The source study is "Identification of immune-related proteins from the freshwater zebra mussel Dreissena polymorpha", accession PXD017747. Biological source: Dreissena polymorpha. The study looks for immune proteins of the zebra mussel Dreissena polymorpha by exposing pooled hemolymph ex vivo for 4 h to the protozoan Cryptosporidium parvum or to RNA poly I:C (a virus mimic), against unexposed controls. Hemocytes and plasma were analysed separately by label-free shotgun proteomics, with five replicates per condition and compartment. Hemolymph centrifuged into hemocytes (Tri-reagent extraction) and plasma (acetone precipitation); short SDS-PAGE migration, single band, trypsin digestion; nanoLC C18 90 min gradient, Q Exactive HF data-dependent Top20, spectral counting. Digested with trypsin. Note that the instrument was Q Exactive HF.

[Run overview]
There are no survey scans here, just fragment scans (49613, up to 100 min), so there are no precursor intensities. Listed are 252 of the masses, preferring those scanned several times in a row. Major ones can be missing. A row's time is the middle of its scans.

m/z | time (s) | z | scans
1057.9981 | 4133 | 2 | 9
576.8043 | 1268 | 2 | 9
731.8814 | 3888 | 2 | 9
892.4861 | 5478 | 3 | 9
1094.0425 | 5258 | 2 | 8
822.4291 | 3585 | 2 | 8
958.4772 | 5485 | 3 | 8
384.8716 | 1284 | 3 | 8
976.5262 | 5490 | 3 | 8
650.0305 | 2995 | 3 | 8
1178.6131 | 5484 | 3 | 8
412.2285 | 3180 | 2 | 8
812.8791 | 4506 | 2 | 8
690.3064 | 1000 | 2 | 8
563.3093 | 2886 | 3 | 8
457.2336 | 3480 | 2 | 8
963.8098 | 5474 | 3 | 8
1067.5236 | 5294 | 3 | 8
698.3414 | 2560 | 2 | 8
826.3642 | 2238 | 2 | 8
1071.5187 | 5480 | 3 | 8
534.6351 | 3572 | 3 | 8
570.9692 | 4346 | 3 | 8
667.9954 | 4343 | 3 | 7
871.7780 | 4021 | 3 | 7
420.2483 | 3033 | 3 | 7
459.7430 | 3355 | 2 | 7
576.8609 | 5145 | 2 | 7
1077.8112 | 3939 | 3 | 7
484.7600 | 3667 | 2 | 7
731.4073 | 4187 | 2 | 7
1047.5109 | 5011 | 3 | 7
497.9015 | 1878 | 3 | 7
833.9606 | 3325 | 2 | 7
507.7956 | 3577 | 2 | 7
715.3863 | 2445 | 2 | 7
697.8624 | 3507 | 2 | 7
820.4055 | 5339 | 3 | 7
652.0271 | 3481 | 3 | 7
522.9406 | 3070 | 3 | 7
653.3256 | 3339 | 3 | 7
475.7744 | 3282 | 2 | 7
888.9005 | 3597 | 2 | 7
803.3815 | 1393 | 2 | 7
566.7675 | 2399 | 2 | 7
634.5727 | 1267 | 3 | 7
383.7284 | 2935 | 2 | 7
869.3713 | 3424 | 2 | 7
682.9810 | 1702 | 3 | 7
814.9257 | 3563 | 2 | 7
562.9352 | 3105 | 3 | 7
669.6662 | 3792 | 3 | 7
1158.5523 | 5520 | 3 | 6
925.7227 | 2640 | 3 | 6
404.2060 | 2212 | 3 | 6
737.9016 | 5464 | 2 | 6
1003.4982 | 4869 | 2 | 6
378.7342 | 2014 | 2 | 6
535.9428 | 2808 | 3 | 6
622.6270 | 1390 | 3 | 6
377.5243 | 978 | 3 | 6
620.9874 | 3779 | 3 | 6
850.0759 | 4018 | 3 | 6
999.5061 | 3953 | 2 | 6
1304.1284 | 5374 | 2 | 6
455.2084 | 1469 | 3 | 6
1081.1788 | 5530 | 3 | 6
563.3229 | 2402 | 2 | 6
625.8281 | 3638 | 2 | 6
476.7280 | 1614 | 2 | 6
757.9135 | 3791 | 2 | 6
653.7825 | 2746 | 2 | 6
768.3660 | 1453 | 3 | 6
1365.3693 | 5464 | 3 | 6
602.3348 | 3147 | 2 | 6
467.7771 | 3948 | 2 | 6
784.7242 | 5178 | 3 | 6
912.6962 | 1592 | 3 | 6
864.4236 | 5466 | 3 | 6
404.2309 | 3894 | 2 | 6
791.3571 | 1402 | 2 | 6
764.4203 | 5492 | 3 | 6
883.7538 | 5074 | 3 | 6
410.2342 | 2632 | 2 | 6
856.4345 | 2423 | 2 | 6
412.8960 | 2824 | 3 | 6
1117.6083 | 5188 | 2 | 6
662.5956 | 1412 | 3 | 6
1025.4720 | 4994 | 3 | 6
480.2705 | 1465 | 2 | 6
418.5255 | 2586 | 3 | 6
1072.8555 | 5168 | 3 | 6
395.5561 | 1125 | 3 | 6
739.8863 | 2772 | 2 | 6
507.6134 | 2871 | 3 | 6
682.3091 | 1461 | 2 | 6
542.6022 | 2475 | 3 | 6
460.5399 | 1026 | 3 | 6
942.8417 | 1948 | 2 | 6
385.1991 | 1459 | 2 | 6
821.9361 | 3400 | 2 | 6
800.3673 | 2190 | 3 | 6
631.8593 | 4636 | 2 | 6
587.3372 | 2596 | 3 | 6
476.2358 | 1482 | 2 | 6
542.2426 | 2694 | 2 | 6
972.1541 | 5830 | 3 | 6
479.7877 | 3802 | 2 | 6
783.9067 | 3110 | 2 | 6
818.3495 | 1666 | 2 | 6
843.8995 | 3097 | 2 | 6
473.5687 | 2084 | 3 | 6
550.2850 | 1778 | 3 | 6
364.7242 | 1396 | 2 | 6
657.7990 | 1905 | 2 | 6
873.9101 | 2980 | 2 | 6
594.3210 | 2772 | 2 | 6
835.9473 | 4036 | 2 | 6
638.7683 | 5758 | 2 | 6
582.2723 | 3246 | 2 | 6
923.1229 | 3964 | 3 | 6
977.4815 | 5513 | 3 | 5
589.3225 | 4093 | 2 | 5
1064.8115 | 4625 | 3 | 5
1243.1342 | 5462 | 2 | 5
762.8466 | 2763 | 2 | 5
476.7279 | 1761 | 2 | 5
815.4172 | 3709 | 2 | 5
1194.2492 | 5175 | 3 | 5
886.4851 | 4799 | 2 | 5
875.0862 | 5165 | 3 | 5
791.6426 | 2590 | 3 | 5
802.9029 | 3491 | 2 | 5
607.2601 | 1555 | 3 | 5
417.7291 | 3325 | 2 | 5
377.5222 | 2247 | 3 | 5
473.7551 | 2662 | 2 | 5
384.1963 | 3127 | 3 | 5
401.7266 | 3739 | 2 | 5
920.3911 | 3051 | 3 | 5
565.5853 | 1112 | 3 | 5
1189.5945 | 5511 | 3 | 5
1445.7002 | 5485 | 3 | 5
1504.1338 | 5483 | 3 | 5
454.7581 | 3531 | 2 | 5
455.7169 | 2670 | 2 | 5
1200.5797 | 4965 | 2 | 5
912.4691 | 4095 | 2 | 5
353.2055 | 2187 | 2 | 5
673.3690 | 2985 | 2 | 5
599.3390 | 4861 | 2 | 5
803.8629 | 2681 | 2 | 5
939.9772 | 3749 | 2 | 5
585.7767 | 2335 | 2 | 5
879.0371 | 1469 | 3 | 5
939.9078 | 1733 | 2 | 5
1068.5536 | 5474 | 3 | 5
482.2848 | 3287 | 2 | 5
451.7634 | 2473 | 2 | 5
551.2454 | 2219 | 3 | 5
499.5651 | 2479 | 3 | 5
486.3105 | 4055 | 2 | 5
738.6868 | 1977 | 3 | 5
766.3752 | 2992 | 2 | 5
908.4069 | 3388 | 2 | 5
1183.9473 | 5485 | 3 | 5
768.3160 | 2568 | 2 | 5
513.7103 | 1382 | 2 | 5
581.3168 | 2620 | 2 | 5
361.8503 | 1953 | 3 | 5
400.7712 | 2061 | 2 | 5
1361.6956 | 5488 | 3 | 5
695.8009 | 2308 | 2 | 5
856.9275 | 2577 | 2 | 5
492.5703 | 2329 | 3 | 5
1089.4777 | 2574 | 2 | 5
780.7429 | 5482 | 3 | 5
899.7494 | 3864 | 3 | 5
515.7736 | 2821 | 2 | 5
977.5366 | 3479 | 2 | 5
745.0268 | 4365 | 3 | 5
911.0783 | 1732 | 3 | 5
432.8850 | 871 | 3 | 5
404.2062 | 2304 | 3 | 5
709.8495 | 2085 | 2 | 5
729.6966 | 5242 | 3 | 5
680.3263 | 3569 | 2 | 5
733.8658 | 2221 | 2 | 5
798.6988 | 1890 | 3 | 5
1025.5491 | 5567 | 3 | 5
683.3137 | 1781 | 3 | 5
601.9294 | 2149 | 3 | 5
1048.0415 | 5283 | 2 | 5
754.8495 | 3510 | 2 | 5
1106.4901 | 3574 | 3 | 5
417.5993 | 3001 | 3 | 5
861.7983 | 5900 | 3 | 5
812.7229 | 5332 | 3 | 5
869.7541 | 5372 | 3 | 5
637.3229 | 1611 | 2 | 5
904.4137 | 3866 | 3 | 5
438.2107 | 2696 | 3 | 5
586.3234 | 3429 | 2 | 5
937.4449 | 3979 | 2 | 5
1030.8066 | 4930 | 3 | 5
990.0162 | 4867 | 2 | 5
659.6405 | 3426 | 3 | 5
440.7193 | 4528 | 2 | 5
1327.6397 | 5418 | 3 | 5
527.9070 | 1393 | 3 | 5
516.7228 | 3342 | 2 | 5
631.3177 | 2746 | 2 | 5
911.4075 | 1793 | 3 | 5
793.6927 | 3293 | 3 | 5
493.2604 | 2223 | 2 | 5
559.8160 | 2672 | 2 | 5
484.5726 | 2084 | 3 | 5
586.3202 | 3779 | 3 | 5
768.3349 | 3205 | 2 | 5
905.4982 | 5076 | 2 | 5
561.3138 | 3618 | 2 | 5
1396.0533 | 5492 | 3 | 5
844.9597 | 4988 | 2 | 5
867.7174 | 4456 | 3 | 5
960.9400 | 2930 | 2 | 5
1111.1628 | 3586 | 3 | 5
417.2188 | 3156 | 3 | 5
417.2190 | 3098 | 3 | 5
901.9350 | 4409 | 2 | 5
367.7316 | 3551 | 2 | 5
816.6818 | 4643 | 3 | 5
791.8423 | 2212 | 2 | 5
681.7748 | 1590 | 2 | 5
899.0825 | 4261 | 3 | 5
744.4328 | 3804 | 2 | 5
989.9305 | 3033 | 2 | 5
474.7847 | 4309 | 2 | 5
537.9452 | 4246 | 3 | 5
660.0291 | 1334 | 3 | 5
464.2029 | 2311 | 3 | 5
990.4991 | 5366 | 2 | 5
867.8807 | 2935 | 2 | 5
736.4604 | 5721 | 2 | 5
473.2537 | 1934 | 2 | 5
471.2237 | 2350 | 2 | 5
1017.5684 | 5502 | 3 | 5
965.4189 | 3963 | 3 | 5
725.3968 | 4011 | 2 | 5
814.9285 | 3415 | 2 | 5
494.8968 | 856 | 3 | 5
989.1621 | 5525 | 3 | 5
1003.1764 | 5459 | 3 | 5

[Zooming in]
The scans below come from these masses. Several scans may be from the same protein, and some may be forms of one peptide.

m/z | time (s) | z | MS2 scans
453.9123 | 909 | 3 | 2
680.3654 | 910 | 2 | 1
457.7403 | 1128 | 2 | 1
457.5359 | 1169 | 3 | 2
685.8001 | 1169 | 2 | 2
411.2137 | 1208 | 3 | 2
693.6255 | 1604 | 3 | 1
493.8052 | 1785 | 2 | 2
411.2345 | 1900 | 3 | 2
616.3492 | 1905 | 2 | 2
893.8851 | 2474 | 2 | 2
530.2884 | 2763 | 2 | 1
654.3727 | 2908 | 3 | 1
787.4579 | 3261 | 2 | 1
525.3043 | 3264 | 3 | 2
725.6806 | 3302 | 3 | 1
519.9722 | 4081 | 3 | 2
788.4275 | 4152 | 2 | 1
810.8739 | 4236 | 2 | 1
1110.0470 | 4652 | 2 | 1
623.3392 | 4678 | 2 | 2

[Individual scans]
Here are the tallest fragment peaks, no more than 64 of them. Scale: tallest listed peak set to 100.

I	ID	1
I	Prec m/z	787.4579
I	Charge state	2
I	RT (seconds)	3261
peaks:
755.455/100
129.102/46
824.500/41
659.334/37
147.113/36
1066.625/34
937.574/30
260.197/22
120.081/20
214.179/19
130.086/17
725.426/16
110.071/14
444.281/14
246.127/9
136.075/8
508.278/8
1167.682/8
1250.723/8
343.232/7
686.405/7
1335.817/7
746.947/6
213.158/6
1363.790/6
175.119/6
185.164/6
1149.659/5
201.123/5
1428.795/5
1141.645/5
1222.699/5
Putative peptide: VLRNELVIETM(ox)LK - 0.85
Assignments:
| m/z | ion |
|---|---|
| 755.455 | prec-CH4SO(2+) |
| 129.102 | y1-H2O |
| 824.500 | b7 |
| 147.113 | y1 |
| 1066.625 | b9 |
| 937.574 | b8 |
| 260.197 | y2 |
| 130.086 | y1-NH3 |
| 725.426 | b6 |
| 444.281 | y4-CH4SO |
| 508.278 | y4 |
| 1167.682 | b10 |
| 343.232 | y3-CH4SO |
| 686.405 | y6-CH4SO |
| 213.158 | b2 |
| 1363.790 | b12-CH4SO |
| 185.164 | a2 |
| 1149.659 | b10-H2O |
| 1141.645 | y10-CH4SO |

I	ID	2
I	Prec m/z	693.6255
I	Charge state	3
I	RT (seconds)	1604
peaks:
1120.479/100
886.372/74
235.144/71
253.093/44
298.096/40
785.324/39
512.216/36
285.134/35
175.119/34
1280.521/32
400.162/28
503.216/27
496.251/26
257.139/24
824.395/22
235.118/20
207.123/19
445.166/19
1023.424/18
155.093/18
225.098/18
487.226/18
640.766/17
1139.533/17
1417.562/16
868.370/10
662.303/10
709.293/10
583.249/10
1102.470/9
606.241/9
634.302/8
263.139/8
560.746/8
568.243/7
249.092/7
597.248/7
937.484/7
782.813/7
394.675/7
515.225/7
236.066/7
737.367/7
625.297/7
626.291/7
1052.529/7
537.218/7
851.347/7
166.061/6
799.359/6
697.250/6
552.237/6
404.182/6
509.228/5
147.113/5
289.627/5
Putative peptide: YVDHFHC(cam)PHTC(cam)ESYAR - 0.99
Assignments:
| m/z | ion |
|---|---|
| 1120.479 | y9 |
| 886.372 | y7 |
| 235.144 | a2 |
| 253.093 | internal-DH |
| 298.096 | internal-HC(cam) |
| 785.324 | y6 |
| 512.216 | y8(2+) |
| 285.134 | internal-HF |
| 175.119 | y1 |
| 1280.521 | y10 |
| 400.162 | internal-DHF |
| 503.216 | y8-H2O(2+) |
| 496.251 | y4 |
| 257.139 | internal-HF-CO |
| 235.118 | internal-PH |
| 207.123 | internal-PH-CO |
| 445.166 | internal-FHC(cam) |
| 1023.424 | y8 |
| 225.098 | internal-DH-CO |
| 487.226 | a4 |
| 640.766 | y10(2+) |
| 1417.562 | y11 |
| 868.370 | y7-H2O |
| 662.303 | b5 |
| 709.293 | y11(2+) |
| 1102.470 | y9-H2O |
| 634.302 | a5 |
| 263.139 | b2 |
| 560.746 | y9(2+) |
| 597.248 | b9(2+) |
| 782.813 | y12(2+) |
| 515.225 | b4 |
| 625.297 | y5 |
| 537.218 | internal-DHFH |
| 851.347 | y13(2+) |
| 799.359 | b6 |
| 552.237 | y9-NH3(2+) |

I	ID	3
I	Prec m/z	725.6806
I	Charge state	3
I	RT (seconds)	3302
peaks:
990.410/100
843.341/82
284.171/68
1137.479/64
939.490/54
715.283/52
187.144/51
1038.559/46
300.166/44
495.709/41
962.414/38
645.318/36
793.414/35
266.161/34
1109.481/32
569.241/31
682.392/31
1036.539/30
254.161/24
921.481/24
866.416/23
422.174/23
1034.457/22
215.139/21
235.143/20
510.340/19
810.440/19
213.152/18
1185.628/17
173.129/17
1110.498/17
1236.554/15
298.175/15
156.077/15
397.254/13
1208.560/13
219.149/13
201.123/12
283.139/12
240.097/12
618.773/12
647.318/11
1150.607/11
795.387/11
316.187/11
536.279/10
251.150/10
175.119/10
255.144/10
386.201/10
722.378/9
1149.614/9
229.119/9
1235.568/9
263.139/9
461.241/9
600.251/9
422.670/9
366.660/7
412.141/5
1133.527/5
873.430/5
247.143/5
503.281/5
Putative peptide: RPGC(cam)EDQFFVEQGDLIHK - 0.99
Assignments:
| m/z | ion |
|---|---|
| 990.410 | b8 |
| 843.341 | b7 |
| 284.171 | y2 |
| 1137.479 | b9 |
| 939.490 | y8 |
| 715.283 | b6 |
| 1038.559 | y9 |
| 495.709 | b8(2+) |
| 962.414 | a8 |
| 793.414 | y7-NH3 |
| 266.161 | y2-H2O |
| 1109.481 | a9 |
| 569.241 | b9(2+) |
| 682.392 | y6 |
| 254.161 | b2 |
| 921.481 | y8-H2O |
| 422.174 | b7(2+) |
| 510.340 | y4 |
| 810.440 | y7 |
| 1185.628 | y10 |
| 1236.554 | b10 |
| 397.254 | y3 |
| 1208.560 | a10 |
| 219.149 | internal-FV-CO |
| 201.123 | internal-VE-CO |
| 618.773 | b10(2+) |
| 251.150 | internal-IH |
| 229.119 | internal-VE |
| 461.241 | y8-H2O(2+) |
| 600.251 | b5 |
| 247.143 | internal-FV |

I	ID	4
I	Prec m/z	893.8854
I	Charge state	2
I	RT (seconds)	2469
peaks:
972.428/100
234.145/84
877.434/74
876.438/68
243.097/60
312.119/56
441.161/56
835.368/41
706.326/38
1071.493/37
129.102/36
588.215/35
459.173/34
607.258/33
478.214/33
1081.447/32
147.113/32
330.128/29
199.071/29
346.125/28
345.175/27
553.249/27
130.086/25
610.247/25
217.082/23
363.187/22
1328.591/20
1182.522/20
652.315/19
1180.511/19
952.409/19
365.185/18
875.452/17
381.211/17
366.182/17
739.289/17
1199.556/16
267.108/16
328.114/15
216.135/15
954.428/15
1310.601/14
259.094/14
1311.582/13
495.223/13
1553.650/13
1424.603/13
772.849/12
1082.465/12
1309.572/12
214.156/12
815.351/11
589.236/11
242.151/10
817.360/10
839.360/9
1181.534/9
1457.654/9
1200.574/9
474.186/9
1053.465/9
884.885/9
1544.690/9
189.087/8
Putative peptide: (ac)-AESEEQVHEVEDESK - 0.99
Assignments:
| m/z | ion |
|---|---|
| 972.428 | y8 |
| 234.145 | y2 |
| 243.097 | b2 |
| 312.119 | b3-H2O |
| 441.161 | b4-H2O |
| 835.368 | y7 |
| 706.326 | y6 |
| 1071.493 | y9 |
| 129.102 | y1-H2O |
| 588.215 | b5 |
| 459.173 | b4 |
| 607.258 | y5 |
| 478.214 | y4 |
| 1081.447 | b9 |
| 147.113 | y1 |
| 330.128 | b3 |
| 199.071 | internal-ES-H2O |
| 346.125 | internal-ESE |
| 345.175 | y3-H2O |
| 130.086 | y1-NH3 |
| 217.082 | internal-ES |
| 363.187 | y3 |
| 1328.591 | y11 |
| 1182.522 | y10-NH3 |
| 1180.511 | b10 |
| 952.409 | b8 |
| 1199.556 | y10 |
| 267.108 | internal-HE |
| 328.114 | internal-ESE-H2O |
| 216.135 | y2-H2O |
| 954.428 | y8-H2O |
| 1310.601 | y11-H2O |
| 259.094 | internal-EE |
| 1311.582 | y11-NH3 |
| 495.223 | internal-HEVE |
| 772.849 | y13(2+) |
| 1309.572 | b11 |
| 815.351 | b7 |
| 817.360 | y7-H2O |
| 1181.534 | y10-H2O |
| 1457.654 | y12 |
| 474.186 | internal-SEEQ |
| 884.885 | prec-H2O(2+) |
| 1544.690 | y13 |
| 189.087 | internal-ES-CO |

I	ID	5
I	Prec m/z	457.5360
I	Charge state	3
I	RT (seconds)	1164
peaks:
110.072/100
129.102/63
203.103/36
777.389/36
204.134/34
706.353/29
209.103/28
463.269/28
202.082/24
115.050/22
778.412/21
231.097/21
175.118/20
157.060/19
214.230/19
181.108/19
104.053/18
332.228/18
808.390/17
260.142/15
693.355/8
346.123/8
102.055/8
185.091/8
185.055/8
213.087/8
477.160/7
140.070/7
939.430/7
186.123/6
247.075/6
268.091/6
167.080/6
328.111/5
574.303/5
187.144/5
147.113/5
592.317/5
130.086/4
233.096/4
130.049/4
Putative peptide: SNTEMDTEMKGK - 0.99
Assignments:
| m/z | ion |
|---|---|
| 129.102 | y1-H2O |
| 204.134 | y2 |
| 463.269 | y4 |
| 202.082 | b2 |
| 104.053 | immonium M |
| 332.228 | y3 |
| 808.390 | y7 |
| 693.355 | y6 |
| 346.123 | internal-DTE |
| 102.055 | immonium E |
| 185.055 | b2-NH3 |
| 939.430 | y8 |
| 186.123 | y2-H2O |
| 328.111 | internal-DTE-H2O |
| 574.303 | y5-H2O |
| 147.113 | y1 |
| 592.317 | y5 |
| 130.086 | y1-NH3 |

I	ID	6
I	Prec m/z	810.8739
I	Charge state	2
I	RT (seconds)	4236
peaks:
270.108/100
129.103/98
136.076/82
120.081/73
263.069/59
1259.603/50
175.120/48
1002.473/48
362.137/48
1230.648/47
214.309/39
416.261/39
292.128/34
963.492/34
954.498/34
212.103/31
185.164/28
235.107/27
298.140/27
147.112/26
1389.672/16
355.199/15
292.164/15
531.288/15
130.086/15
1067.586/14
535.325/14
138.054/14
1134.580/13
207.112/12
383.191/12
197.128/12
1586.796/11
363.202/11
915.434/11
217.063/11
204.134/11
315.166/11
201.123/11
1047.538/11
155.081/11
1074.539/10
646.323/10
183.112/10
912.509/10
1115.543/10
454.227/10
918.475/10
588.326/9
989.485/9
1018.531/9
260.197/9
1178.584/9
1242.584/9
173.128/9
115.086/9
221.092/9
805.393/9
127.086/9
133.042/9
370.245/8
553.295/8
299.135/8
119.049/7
Putative peptide: M(ox)DVGSLSC(cam)GYFQIK - 0.99
Assignments:
| m/z | ion |
|---|---|
| 129.103 | y1-H2O |
| 136.076 | immonium Y |
| 120.081 | immonium F |
| 263.069 | b2 |
| 1259.603 | y11 |
| 1002.473 | y8 |
| 362.137 | b3 |
| 298.140 | b3-CH4SO |
| 147.112 | y1 |
| 130.086 | y1-NH3 |
| 535.325 | y4 |
| 915.434 | y7 |
| 1115.543 | y9 |
| 260.197 | y2 |
| 1242.584 | y11-NH3 |
| 133.042 | immonium C(cam) |
| 370.245 | y3-H2O |

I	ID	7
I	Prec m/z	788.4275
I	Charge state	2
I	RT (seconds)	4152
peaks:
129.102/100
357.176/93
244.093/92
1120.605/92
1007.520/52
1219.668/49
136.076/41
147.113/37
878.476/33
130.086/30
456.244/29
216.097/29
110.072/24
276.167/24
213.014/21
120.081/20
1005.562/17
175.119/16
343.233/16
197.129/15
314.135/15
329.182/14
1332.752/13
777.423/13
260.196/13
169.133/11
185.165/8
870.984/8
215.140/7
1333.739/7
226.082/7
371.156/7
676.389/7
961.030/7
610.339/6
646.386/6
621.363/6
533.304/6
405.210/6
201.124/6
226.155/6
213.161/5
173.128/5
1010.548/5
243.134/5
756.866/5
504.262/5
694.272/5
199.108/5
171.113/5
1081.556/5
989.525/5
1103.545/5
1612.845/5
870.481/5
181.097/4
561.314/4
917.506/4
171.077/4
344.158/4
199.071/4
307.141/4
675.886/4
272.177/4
Putative peptide: NELVIETMLKETR - 0.99
Assignments:
| m/z | ion |
|---|---|
| 357.176 | b3 |
| 244.093 | b2 |
| 1120.605 | y9 |
| 1007.520 | y8 |
| 1219.668 | y10 |
| 878.476 | y7 |
| 456.244 | b4 |
| 216.097 | a2 |
| 276.167 | y2 |
| 175.119 | y1 |
| 329.182 | a3 |
| 1332.752 | y11 |
| 777.423 | y6 |
| 185.165 | internal-LV-CO |
| 215.140 | internal-EL-CO |
| 226.082 | b2-H2O |
| 610.339 | y10(2+) |
| 646.386 | y5 |
| 533.304 | y4 |
| 405.210 | y3 |
| 213.161 | internal-LV |
| 243.134 | internal-EL |
| 504.262 | y8(2+) |

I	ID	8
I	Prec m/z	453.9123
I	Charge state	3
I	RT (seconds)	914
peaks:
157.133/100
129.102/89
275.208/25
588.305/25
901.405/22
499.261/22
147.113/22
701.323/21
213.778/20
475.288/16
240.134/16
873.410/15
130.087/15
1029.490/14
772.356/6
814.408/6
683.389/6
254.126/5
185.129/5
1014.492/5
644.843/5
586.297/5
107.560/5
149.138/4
Putative peptide: AINRLDSDAEKK - 0.99
Assignments:
| m/z | ion |
|---|---|
| 157.133 | a2 |
| 129.102 | y1-H2O |
| 275.208 | y2 |
| 588.305 | y10(2+) |
| 499.261 | internal-NRLD |
| 147.113 | y1 |
| 475.288 | y4 |
| 130.087 | y1-NH3 |
| 683.389 | b6 |
| 185.129 | b2 |
| 644.843 | y11(2+) |

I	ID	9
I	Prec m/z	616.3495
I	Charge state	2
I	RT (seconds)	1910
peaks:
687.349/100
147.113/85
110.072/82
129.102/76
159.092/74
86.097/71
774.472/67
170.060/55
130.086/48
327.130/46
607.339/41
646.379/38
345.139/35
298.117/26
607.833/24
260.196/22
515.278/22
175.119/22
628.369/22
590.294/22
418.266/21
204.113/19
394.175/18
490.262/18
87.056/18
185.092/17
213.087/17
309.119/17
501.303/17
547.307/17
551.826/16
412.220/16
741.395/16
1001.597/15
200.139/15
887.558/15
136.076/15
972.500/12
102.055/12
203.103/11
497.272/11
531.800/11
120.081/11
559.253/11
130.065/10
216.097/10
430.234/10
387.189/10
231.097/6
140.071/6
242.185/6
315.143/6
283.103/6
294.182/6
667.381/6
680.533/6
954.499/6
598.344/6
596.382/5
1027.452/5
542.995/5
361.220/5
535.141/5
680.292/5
Putative peptide: ETNIKVESAIK - 0.99
Assignments:
| m/z | ion |
|---|---|
| 147.113 | y1 |
| 129.102 | y1-H2O |
| 86.097 | immonium L/I |
| 774.472 | y7 |
| 130.086 | y1-NH3 |
| 327.130 | b3-H2O |
| 607.339 | prec-H2O(2+) |
| 646.379 | y6 |
| 345.139 | b3 |
| 607.833 | prec-NH3(2+) |
| 260.196 | y2 |
| 628.369 | y6-H2O |
| 418.266 | y4 |
| 87.056 | immonium N |
| 213.087 | b2-H2O |
| 501.303 | y9(2+) |
| 547.307 | y5 |
| 551.826 | y10(2+) |
| 1001.597 | y9 |
| 887.558 | y8 |
| 972.500 | b9 |
| 102.055 | a1 |
| 203.103 | a2 |
| 216.097 | internal-TN |
| 387.189 | internal-VESA |
| 231.097 | b2 |
| 242.185 | y2-H2O |
| 667.381 | b6-H2O |

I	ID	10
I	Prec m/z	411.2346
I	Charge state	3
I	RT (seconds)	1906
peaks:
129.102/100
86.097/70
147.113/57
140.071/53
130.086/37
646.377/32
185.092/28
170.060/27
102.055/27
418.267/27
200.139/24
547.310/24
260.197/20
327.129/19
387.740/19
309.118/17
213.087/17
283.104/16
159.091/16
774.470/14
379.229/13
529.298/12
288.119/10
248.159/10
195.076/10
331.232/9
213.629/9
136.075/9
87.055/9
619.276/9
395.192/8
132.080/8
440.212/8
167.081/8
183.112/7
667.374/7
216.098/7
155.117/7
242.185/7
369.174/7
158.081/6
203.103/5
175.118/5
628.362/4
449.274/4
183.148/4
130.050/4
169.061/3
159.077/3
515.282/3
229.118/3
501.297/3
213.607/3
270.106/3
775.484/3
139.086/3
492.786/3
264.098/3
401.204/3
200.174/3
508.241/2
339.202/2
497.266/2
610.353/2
The same neutral mass as scan 9, in a different charge state and at about the same time. The peaks in common include scan 9's y1, y2, y4, y5, y6, y7 and y9(2+).
Putative peptide: ETNIKVESAIK - 0.99
Assignments:
| m/z | ion |
|---|---|
| 129.102 | y1-H2O |
| 86.097 | immonium L/I |
| 147.113 | y1 |
| 130.086 | y1-NH3 |
| 646.377 | y6 |
| 102.055 | a1 |
| 418.267 | y4 |
| 547.310 | y5 |
| 260.197 | y2 |
| 327.129 | b3-H2O |
| 387.740 | y7(2+) |
| 213.087 | b2-H2O |
| 774.470 | y7 |
| 379.229 | y7-NH3(2+) |
| 529.298 | y5-H2O |
| 288.119 | internal-ESA |
| 331.232 | y3 |
| 87.055 | immonium N |
| 440.212 | b4-H2O |
| 667.374 | b6-H2O |
| 216.098 | internal-TN |
| 242.185 | y2-H2O |
| 203.103 | a2 |
| 628.362 | y6-H2O |
| 159.077 | internal-SA |
| 229.118 | internal-VE |
| 501.297 | y9(2+) |
| 270.106 | internal-ESA-H2O |
| 492.786 | y9-NH3(2+) |
| 401.204 | internal-ESAI |

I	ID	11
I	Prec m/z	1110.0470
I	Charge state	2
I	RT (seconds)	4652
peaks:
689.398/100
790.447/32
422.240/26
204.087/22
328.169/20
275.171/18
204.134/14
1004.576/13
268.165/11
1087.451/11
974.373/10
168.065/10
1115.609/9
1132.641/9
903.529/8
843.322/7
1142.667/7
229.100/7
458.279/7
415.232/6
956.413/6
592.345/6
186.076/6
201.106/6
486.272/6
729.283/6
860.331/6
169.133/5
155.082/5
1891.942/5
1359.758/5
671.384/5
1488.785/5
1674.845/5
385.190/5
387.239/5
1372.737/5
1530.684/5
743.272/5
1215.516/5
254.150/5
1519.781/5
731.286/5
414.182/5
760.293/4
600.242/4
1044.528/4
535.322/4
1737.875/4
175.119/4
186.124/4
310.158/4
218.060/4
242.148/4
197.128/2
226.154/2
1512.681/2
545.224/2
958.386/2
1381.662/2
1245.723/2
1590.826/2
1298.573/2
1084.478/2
Putative peptide: MPVGC(cam)GEQ(deam)NIQTLTPGLFAGK - 0.98
Assignments:
| m/z | ion |
|---|---|
| 689.398 | y7 |
| 790.447 | y8 |
| 422.240 | y4 |
| 328.169 | b3 |
| 275.171 | y3 |
| 204.134 | y2 |
| 1004.576 | y10 |
| 268.165 | internal-PGL |
| 1087.451 | b10 |
| 974.373 | b9 |
| 1115.609 | y11-NH3 |
| 1132.641 | y11 |
| 903.529 | y9 |
| 229.100 | b2 |
| 415.232 | internal-PGLF |
| 592.345 | y6 |
| 201.106 | a2 |
| 486.272 | internal-PGLFA |
| 860.331 | b8 |
| 169.133 | internal-PV-CO |
| 155.082 | internal-PG |
| 1891.942 | y18 |
| 1359.758 | y13 |
| 671.384 | y13-H2O(2+) |
| 1488.785 | y14 |
| 1674.845 | y16 |
| 385.190 | b4 |
| 1530.684 | b14 |
| 1215.516 | b11 |
| 254.150 | internal-PVG |
| 731.286 | b7 |
| 414.182 | internal-PVGC(cam) |
| 600.242 | internal-PVGC(cam)GE |
| 1044.528 | y20(2+) |
| 535.322 | y5 |
| 186.124 | y2-H2O |
| 310.158 | b3-H2O |
| 218.060 | internal-GC(cam) |
| 242.148 | internal-IQ |
| 197.128 | internal-PV |
| 1512.681 | b14-H2O |
| 545.224 | b5 |
| 1245.723 | y12 |
| 1298.573 | b12-H2O |

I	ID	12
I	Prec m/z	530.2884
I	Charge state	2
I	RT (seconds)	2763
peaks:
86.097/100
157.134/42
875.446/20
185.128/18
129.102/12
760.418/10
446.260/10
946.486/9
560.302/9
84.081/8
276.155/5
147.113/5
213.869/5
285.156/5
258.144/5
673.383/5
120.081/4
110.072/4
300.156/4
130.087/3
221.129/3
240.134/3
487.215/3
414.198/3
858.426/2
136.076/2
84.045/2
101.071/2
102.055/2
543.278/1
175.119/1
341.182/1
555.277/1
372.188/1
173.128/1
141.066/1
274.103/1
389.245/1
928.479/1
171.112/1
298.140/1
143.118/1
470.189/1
Putative peptide: LADSLNGLEK - 0.99
Assignments:
| m/z | ion |
|---|---|
| 86.097 | immonium L/I |
| 157.134 | a2 |
| 875.446 | y8 |
| 185.128 | b2 |
| 129.102 | y1-H2O |
| 760.418 | y7 |
| 446.260 | y4 |
| 946.486 | y9 |
| 560.302 | y5 |
| 84.081 | immonium K-NH3 |
| 276.155 | y2 |
| 147.113 | y1 |
| 285.156 | internal-LNG |
| 258.144 | y2-H2O |
| 673.383 | y6 |
| 300.156 | b3 |
| 130.087 | y1-NH3 |
| 414.198 | internal-NGLE |
| 858.426 | y8-NH3 |
| 84.045 | immonium E-H2O |
| 102.055 | immonium E |
| 543.278 | y5-NH3 |
| 372.188 | internal-SLNG |
| 274.103 | internal-ADS |
| 389.245 | y3 |
| 928.479 | y9-H2O |
| 171.112 | internal-GL |
| 143.118 | internal-GL-CO |

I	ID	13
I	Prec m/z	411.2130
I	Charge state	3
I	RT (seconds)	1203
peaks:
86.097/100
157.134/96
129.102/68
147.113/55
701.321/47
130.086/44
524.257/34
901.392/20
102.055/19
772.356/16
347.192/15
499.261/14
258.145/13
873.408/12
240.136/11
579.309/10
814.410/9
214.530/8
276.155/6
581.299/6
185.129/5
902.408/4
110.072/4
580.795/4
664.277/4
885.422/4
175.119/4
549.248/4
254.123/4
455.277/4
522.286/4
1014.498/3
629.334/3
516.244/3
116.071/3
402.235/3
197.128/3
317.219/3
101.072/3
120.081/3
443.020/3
Against scan 8, this peptide measures about 128.10 Da lighter. The peaks in common include that scan's b2 and y1. Moved by the same mass, divided by the ion's charge: that scan's y4 to 347.192 (y3 here), y10(2+) to 524.257 (y9(2+) here), y11(2+) to 580.795 (y10(2+) here).
Putative peptide: AINRLDSDAEK - 0.99
Assignments:
| m/z | ion |
|---|---|
| 86.097 | immonium L/I |
| 157.134 | a2 |
| 129.102 | y1-H2O |
| 147.113 | y1 |
| 130.086 | y1-NH3 |
| 524.257 | y9(2+) |
| 102.055 | immonium E |
| 347.192 | y3 |
| 499.261 | internal-NRLD |
| 258.145 | y2-H2O |
| 276.155 | y2 |
| 581.299 | y10(2+) M+1 |
| 185.129 | b2 |
| 580.795 | y10(2+) |
| 664.277 | y6 |
| 549.248 | y5 |
| 455.277 | b4 |

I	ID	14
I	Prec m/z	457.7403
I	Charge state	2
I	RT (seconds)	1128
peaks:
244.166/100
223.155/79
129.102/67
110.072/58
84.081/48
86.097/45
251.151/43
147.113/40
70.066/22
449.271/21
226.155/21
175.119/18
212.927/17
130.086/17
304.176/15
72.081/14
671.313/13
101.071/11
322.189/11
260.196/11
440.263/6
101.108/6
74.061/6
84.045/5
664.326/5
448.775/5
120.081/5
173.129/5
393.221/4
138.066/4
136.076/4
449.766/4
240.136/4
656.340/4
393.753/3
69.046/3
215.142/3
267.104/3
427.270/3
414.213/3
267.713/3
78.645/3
Putative peptide: HIAAYDPK - 0.98
Assignments:
| m/z | ion |
|---|---|
| 244.166 | y2 |
| 223.155 | a2 |
| 129.102 | y1-H2O |
| 110.072 | immonium H |
| 84.081 | immonium K-NH3 |
| 86.097 | immonium L/I |
| 251.151 | b2 |
| 147.113 | y1 |
| 70.066 | immonium P |
| 226.155 | y2-H2O |
| 130.086 | y1-NH3 |
| 304.176 | b3-H2O |
| 671.313 | b6 |
| 322.189 | b3 |
| 101.108 | immonium K |
| 664.326 | y6 |
| 393.221 | b4 |
| 136.076 | immonium Y |

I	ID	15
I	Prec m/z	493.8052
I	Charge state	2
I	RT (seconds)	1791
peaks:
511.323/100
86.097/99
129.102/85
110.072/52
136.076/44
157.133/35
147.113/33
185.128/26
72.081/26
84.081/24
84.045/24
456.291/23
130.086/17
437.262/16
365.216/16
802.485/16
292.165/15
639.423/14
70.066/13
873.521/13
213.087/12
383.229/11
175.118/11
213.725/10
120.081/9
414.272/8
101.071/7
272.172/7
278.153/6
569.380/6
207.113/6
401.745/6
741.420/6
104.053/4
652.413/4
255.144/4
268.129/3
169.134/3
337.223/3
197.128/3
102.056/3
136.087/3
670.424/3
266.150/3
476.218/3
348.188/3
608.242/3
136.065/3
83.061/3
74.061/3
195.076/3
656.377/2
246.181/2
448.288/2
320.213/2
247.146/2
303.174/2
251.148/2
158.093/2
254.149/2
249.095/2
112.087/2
Putative peptide: IAYKPPAVK - 0.99
Assignments:
| m/z | ion |
|---|---|
| 511.323 | y5 |
| 86.097 | immonium L/I |
| 129.102 | y1-H2O |
| 136.076 | immonium Y |
| 157.133 | a2 |
| 147.113 | y1 |
| 185.128 | b2 |
| 72.081 | immonium V |
| 84.081 | immonium K-NH3 |
| 130.086 | y1-NH3 |
| 437.262 | y8(2+) |
| 365.216 | internal-PPAV |
| 802.485 | y7 |
| 292.165 | internal-YK |
| 639.423 | y6 |
| 70.066 | immonium P |
| 873.521 | y8 |
| 414.272 | y4 |
| 401.745 | y7(2+) |
| 741.420 | b7 |
| 266.150 | internal-PPA |
| 348.188 | b3 |
| 246.181 | y2 |
| 320.213 | y6(2+) |

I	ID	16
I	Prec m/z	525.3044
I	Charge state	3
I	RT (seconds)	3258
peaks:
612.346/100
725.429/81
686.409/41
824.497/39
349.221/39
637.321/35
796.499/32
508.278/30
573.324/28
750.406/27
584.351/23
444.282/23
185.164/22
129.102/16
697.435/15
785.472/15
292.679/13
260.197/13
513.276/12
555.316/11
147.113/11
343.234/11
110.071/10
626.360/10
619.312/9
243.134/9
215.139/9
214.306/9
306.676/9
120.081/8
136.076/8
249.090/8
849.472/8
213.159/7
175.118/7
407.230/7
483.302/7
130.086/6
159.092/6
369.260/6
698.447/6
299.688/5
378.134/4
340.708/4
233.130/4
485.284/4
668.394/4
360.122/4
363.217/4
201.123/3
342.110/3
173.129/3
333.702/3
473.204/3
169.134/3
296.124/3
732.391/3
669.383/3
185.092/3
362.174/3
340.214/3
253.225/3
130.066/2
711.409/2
The same neutral mass as scan 1, at another charge and at about the same time. Shared peaks include scan 1's b2, b6, b7, y1, y2 and y4.
Putative peptide: VLRNELVIETM(ox)LK - 0.95
Assignments:
| m/z | ion |
|---|---|
| 612.346 | b5 |
| 725.429 | b6 |
| 686.409 | y6-CH4SO |
| 824.497 | b7 |
| 637.321 | y5 |
| 796.499 | a7 |
| 508.278 | y4 |
| 573.324 | y5-CH4SO |
| 750.406 | y6 |
| 584.351 | a5 |
| 444.282 | y4-CH4SO |
| 185.164 | a2 |
| 129.102 | y1-H2O |
| 697.435 | a6 |
| 785.472 | y7-CH4SO |
| 260.197 | y2 |
| 513.276 | internal-LRNE |
| 147.113 | y1 |
| 343.234 | y3-CH4SO |
| 619.312 | y5-H2O |
| 243.134 | internal-EL |
| 215.139 | internal-EL-CO |
| 306.676 | b5(2+) |
| 249.090 | internal-TM(ox) |
| 849.472 | y7 |
| 213.159 | b2 |
| 407.230 | y3 |
| 483.302 | b4 |
| 130.086 | y1-NH3 |
| 369.260 | b3 |
| 378.134 | internal-ETM(ox) |
| 360.122 | internal-ETM(ox)-H2O |
| 363.217 | b6(2+) |
| 732.391 | y6-H2O |
| 362.174 | internal-TM(ox)L |

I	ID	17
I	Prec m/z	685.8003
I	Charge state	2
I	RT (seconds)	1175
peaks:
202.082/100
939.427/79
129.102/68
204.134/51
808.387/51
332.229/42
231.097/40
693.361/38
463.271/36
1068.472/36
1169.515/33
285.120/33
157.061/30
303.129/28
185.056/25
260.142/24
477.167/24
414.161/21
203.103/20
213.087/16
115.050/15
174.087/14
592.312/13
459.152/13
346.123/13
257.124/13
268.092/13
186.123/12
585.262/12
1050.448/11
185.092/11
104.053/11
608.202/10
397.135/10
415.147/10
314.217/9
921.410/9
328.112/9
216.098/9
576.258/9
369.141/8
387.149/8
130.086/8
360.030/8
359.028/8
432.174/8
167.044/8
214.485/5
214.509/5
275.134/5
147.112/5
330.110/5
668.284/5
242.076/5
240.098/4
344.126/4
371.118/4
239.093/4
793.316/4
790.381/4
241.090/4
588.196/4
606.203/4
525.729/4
Same neutral mass as scan 5, at another charge and at about the same time. Recurring here: that scan's y1, y2, y3, y4, y5, y6, y7 and y8.
Putative peptide: SNTEMDTEMKGK - 0.99
Assignments:
| m/z | ion |
|---|---|
| 202.082 | b2 |
| 939.427 | y8 |
| 129.102 | y1-H2O |
| 204.134 | y2 |
| 808.387 | y7 |
| 332.229 | y3 |
| 231.097 | internal-TE |
| 693.361 | y6 |
| 463.271 | y4 |
| 1068.472 | y9 |
| 1169.515 | y10 |
| 285.120 | b3-H2O |
| 303.129 | b3 |
| 185.056 | b2-NH3 |
| 260.142 | internal-MK |
| 477.167 | internal-TEMD |
| 414.161 | b4-H2O |
| 203.103 | internal-TE-CO |
| 213.087 | internal-TE-H2O |
| 174.087 | a2 |
| 592.312 | y5 |
| 346.123 | internal-DTE |
| 186.123 | y2-H2O |
| 585.262 | y10(2+) |
| 1050.448 | y9-H2O |
| 104.053 | immonium M |
| 415.147 | b4-NH3 |
| 314.217 | y3-H2O |
| 921.410 | y8-H2O |
| 328.112 | internal-DTE-H2O |
| 216.098 | internal-NT |
| 576.258 | y10-H2O(2+) |
| 130.086 | y1-NH3 |
| 432.174 | b4 |
| 275.134 | a3 |
| 147.112 | y1 |
| 790.381 | y7-H2O |
| 525.729 | y9-H2O(2+) |

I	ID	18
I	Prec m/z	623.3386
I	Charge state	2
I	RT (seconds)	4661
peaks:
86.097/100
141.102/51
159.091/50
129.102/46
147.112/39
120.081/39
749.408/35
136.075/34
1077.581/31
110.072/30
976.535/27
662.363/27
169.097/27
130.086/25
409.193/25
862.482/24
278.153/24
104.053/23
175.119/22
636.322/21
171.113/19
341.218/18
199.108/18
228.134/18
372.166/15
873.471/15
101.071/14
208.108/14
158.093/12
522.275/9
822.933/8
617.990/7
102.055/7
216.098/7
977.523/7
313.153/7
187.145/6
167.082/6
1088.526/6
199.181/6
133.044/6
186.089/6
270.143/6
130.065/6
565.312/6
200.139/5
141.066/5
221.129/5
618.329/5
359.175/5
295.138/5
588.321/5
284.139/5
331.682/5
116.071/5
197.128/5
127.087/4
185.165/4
Putative peptide: APTNLLNIMMK - 0.99
Assignments:
| m/z | ion |
|---|---|
| 86.097 | immonium L/I |
| 141.102 | a2 |
| 129.102 | y1-H2O |
| 147.112 | y1 |
| 749.408 | y6 |
| 1077.581 | y9 |
| 976.535 | y8 |
| 169.097 | b2 |
| 130.086 | y1-NH3 |
| 409.193 | y3 |
| 862.482 | y7 |
| 278.153 | y2 |
| 104.053 | immonium M |
| 636.322 | y5 |
| 171.113 | internal-PT-CO |
| 341.218 | internal-NLL |
| 199.108 | internal-PT |
| 228.134 | internal-NL |
| 522.275 | y4 |
| 216.098 | internal-TN |
| 313.153 | internal-PTN |
| 270.143 | b3 |
| 200.139 | internal-NL-CO |
| 359.175 | internal-NIM |
| 295.138 | internal-PTN-H2O |

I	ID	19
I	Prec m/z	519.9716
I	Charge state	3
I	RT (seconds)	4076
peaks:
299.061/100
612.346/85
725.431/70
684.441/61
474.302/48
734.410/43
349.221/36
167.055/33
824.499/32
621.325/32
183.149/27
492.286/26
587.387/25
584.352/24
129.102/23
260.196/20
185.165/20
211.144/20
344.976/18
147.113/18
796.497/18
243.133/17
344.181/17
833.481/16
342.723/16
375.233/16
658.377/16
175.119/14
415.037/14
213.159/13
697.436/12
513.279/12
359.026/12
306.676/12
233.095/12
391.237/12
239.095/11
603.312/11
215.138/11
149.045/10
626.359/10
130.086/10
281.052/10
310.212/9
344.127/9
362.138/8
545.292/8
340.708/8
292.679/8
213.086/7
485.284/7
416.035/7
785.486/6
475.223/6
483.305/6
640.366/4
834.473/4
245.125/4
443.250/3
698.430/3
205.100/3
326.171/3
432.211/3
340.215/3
Against scan 16, this peptide measures about 16.00 Da lighter. Shared peaks include that scan's b2, b4, b5, b5(2+), b6, b7, y1 and y2. Shifted by that mass: scan 16's y3 to 391.237, y4 to 492.286, y5 to 621.325, y6 to 734.410, y7 to 833.481.
Putative peptide: VLRNELVIETMLK - 0.95
Assignments:
| m/z | ion |
|---|---|
| 612.346 | b5 |
| 725.431 | b6 |
| 734.410 | y6 |
| 824.499 | b7 |
| 621.325 | y5 |
| 492.286 | y4 |
| 584.352 | a5 |
| 129.102 | y1-H2O |
| 260.196 | y2 |
| 185.165 | a2 |
| 147.113 | y1 |
| 344.181 | internal-IET |
| 833.481 | y7 |
| 213.159 | b2 |
| 697.436 | a6 |
| 513.279 | internal-LRNE |
| 306.676 | b5(2+) |
| 391.237 | y3 |
| 603.312 | y5-H2O |
| 130.086 | y1-NH3 |
| 344.127 | internal-ETM-H2O |
| 362.138 | internal-ETM |
| 475.223 | internal-IETM |
| 483.305 | b4 |
| 443.250 | internal-VIET |
| 326.171 | internal-IET-H2O |

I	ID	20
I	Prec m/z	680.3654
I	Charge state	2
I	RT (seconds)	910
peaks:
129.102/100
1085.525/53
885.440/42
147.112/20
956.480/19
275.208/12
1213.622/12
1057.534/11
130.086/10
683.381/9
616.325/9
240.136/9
The same neutral mass as scan 8, in a different charge state and at about the same time. The peaks in common include scan 8's b6, y1 and y2.
Putative peptide: AINRLDSDAEKK - 0.90
Assignments:
| m/z | ion |
|---|---|
| 129.102 | y1-H2O |
| 1085.525 | b10 |
| 885.440 | b8 |
| 147.112 | y1 |
| 956.480 | b9 |
| 275.208 | y2 |
| 1213.622 | b11 |
| 1057.534 | a10 |
| 130.086 | y1-NH3 |
| 683.381 | b6 |

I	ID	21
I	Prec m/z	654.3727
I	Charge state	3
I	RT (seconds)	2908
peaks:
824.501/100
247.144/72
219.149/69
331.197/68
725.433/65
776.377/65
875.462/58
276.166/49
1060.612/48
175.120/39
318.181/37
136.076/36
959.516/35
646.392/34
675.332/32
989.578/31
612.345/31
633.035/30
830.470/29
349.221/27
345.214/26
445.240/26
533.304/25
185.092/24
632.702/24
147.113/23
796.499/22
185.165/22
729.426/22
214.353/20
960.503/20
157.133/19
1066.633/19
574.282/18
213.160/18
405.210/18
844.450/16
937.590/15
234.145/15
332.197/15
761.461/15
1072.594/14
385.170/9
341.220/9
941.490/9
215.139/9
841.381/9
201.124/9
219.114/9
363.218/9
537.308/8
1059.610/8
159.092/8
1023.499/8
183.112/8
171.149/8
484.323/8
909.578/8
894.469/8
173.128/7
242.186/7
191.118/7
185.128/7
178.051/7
Putative peptide: VLRNELVIETM(ox)LKETR selected as M+1 - 0.99
Assignments:
| m/z | ion |
|---|---|
| 824.501 | b7 |
| 725.433 | b6 |
| 276.166 | y2 |
| 175.120 | y1 |
| 959.516 | y8-CH4SO |
| 646.392 | y5 |
| 612.345 | b5 |
| 633.035 | prec-CH4SO(3+) M+1 |
| 830.470 | y7-CH4SO |
| 533.304 | y4 |
| 632.702 | prec-CH4SO(3+) |
| 796.499 | a7 |
| 185.165 | a2 |
| 729.426 | y6-CH4SO |
| 1066.633 | b9 |
| 213.160 | b2 |
| 405.210 | y3 |
| 937.590 | b8 |
| 1072.594 | y9-CH4SO |
| 363.218 | b6(2+) |
| 1023.499 | y8 |
| 894.469 | y7 |

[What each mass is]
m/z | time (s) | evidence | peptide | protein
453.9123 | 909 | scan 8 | AINRLDSDAEKK | Alpha-macroglobulin-like TED domain-containing protein (A0A9D4IMI4)
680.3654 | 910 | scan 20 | AINRLDSDAEKK | Alpha-macroglobulin-like TED domain-containing protein (A0A9D4IMI4)
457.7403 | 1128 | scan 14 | HIAAYDPK | Glutamine synthetase (A0A9D4J6N6)
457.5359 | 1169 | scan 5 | SNTEMDTEMKGK | Uncharacterized protein (A0A9D4JFD3)
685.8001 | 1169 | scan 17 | SNTEMDTEMKGK | Uncharacterized protein (A0A9D4JFD3)
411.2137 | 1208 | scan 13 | AINRLDSDAEK | Alpha-macroglobulin-like TED domain-containing protein (A0A9D4IMI4)
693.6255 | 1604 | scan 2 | YVDHFHC(cam)PHTC(cam)ESYAR | lysozyme (A0A9D4KC82)
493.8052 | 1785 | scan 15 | IAYKPPAVK | Uncharacterized protein (A0A9D4LSH6)
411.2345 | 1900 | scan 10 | ETNIKVESAIK | a variant or close relative of Uncharacterized protein (A0A9D4JFD3)
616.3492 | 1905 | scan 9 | ETNIKVESAIK | a variant or close relative of Uncharacterized protein (A0A9D4JFD3)
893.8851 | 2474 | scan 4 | (ac)-AESEEQVHEVEDESK | Uncharacterized protein (A0A9D4LSH6)
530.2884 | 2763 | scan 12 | LADSLNGLEK | Uncharacterized protein (A0A9D4JFD3)
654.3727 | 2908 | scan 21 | VLRNELVIETM(ox)LKETR selected as M+1 | Uncharacterized protein (A0A9D4JFD3)
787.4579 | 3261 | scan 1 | VLRNELVIETM(ox)LK | Uncharacterized protein (A0A9D4JFD3)
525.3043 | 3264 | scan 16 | VLRNELVIETM(ox)LK | Uncharacterized protein (A0A9D4JFD3)
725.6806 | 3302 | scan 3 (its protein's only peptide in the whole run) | RPGC(cam)EDQFFVEQGDLIHK | Uncharacterized protein (A0A9D4ILC1) (rests on one peptide)
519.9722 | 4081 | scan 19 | VLRNELVIETMLK | Uncharacterized protein (A0A9D4JFD3)
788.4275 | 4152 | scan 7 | NELVIETMLKETR | Uncharacterized protein (A0A9D4JFD3)
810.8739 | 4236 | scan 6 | M(ox)DVGSLSC(cam)GYFQIK | lysozyme (A0A9D4KC82)
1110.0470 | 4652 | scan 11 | MPVGC(cam)GEQ(deam)NIQTLTPGLFAGK | Alpha-macroglobulin-like TED domain-containing protein (A0A9D4IMI4)
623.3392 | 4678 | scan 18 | APTNLLNIMMK | Calpain catalytic domain-containing protein (A0A9D4LEW5)

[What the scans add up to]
- Scans 1, 5, 7, 9, 10, 12, 16, 17, 19 and 21: 6 peptides of Uncharacterized protein (DPMN_138175, A0A9D4JFD3) or of its close relatives.
- Scans 2 and 6: 2 peptides of lysozyme (DPMN_110550, A0A9D4KC82). These scans cover residues 65-78 and 113-128 of its 159 residues.
- Scans 4 and 15: 2 peptides of Uncharacterized protein (DPMN_025020, A0A9D4LSH6). These scans cover residues 2-25 of its 60 residues.
- Scans 8, 11, 13 and 20: 3 peptides of Alpha-macroglobulin-like TED domain-containing protein (DPMN_178347, A0A9D4IMI4). These scans cover residues 15-35 and 39-50 of its 69 residues.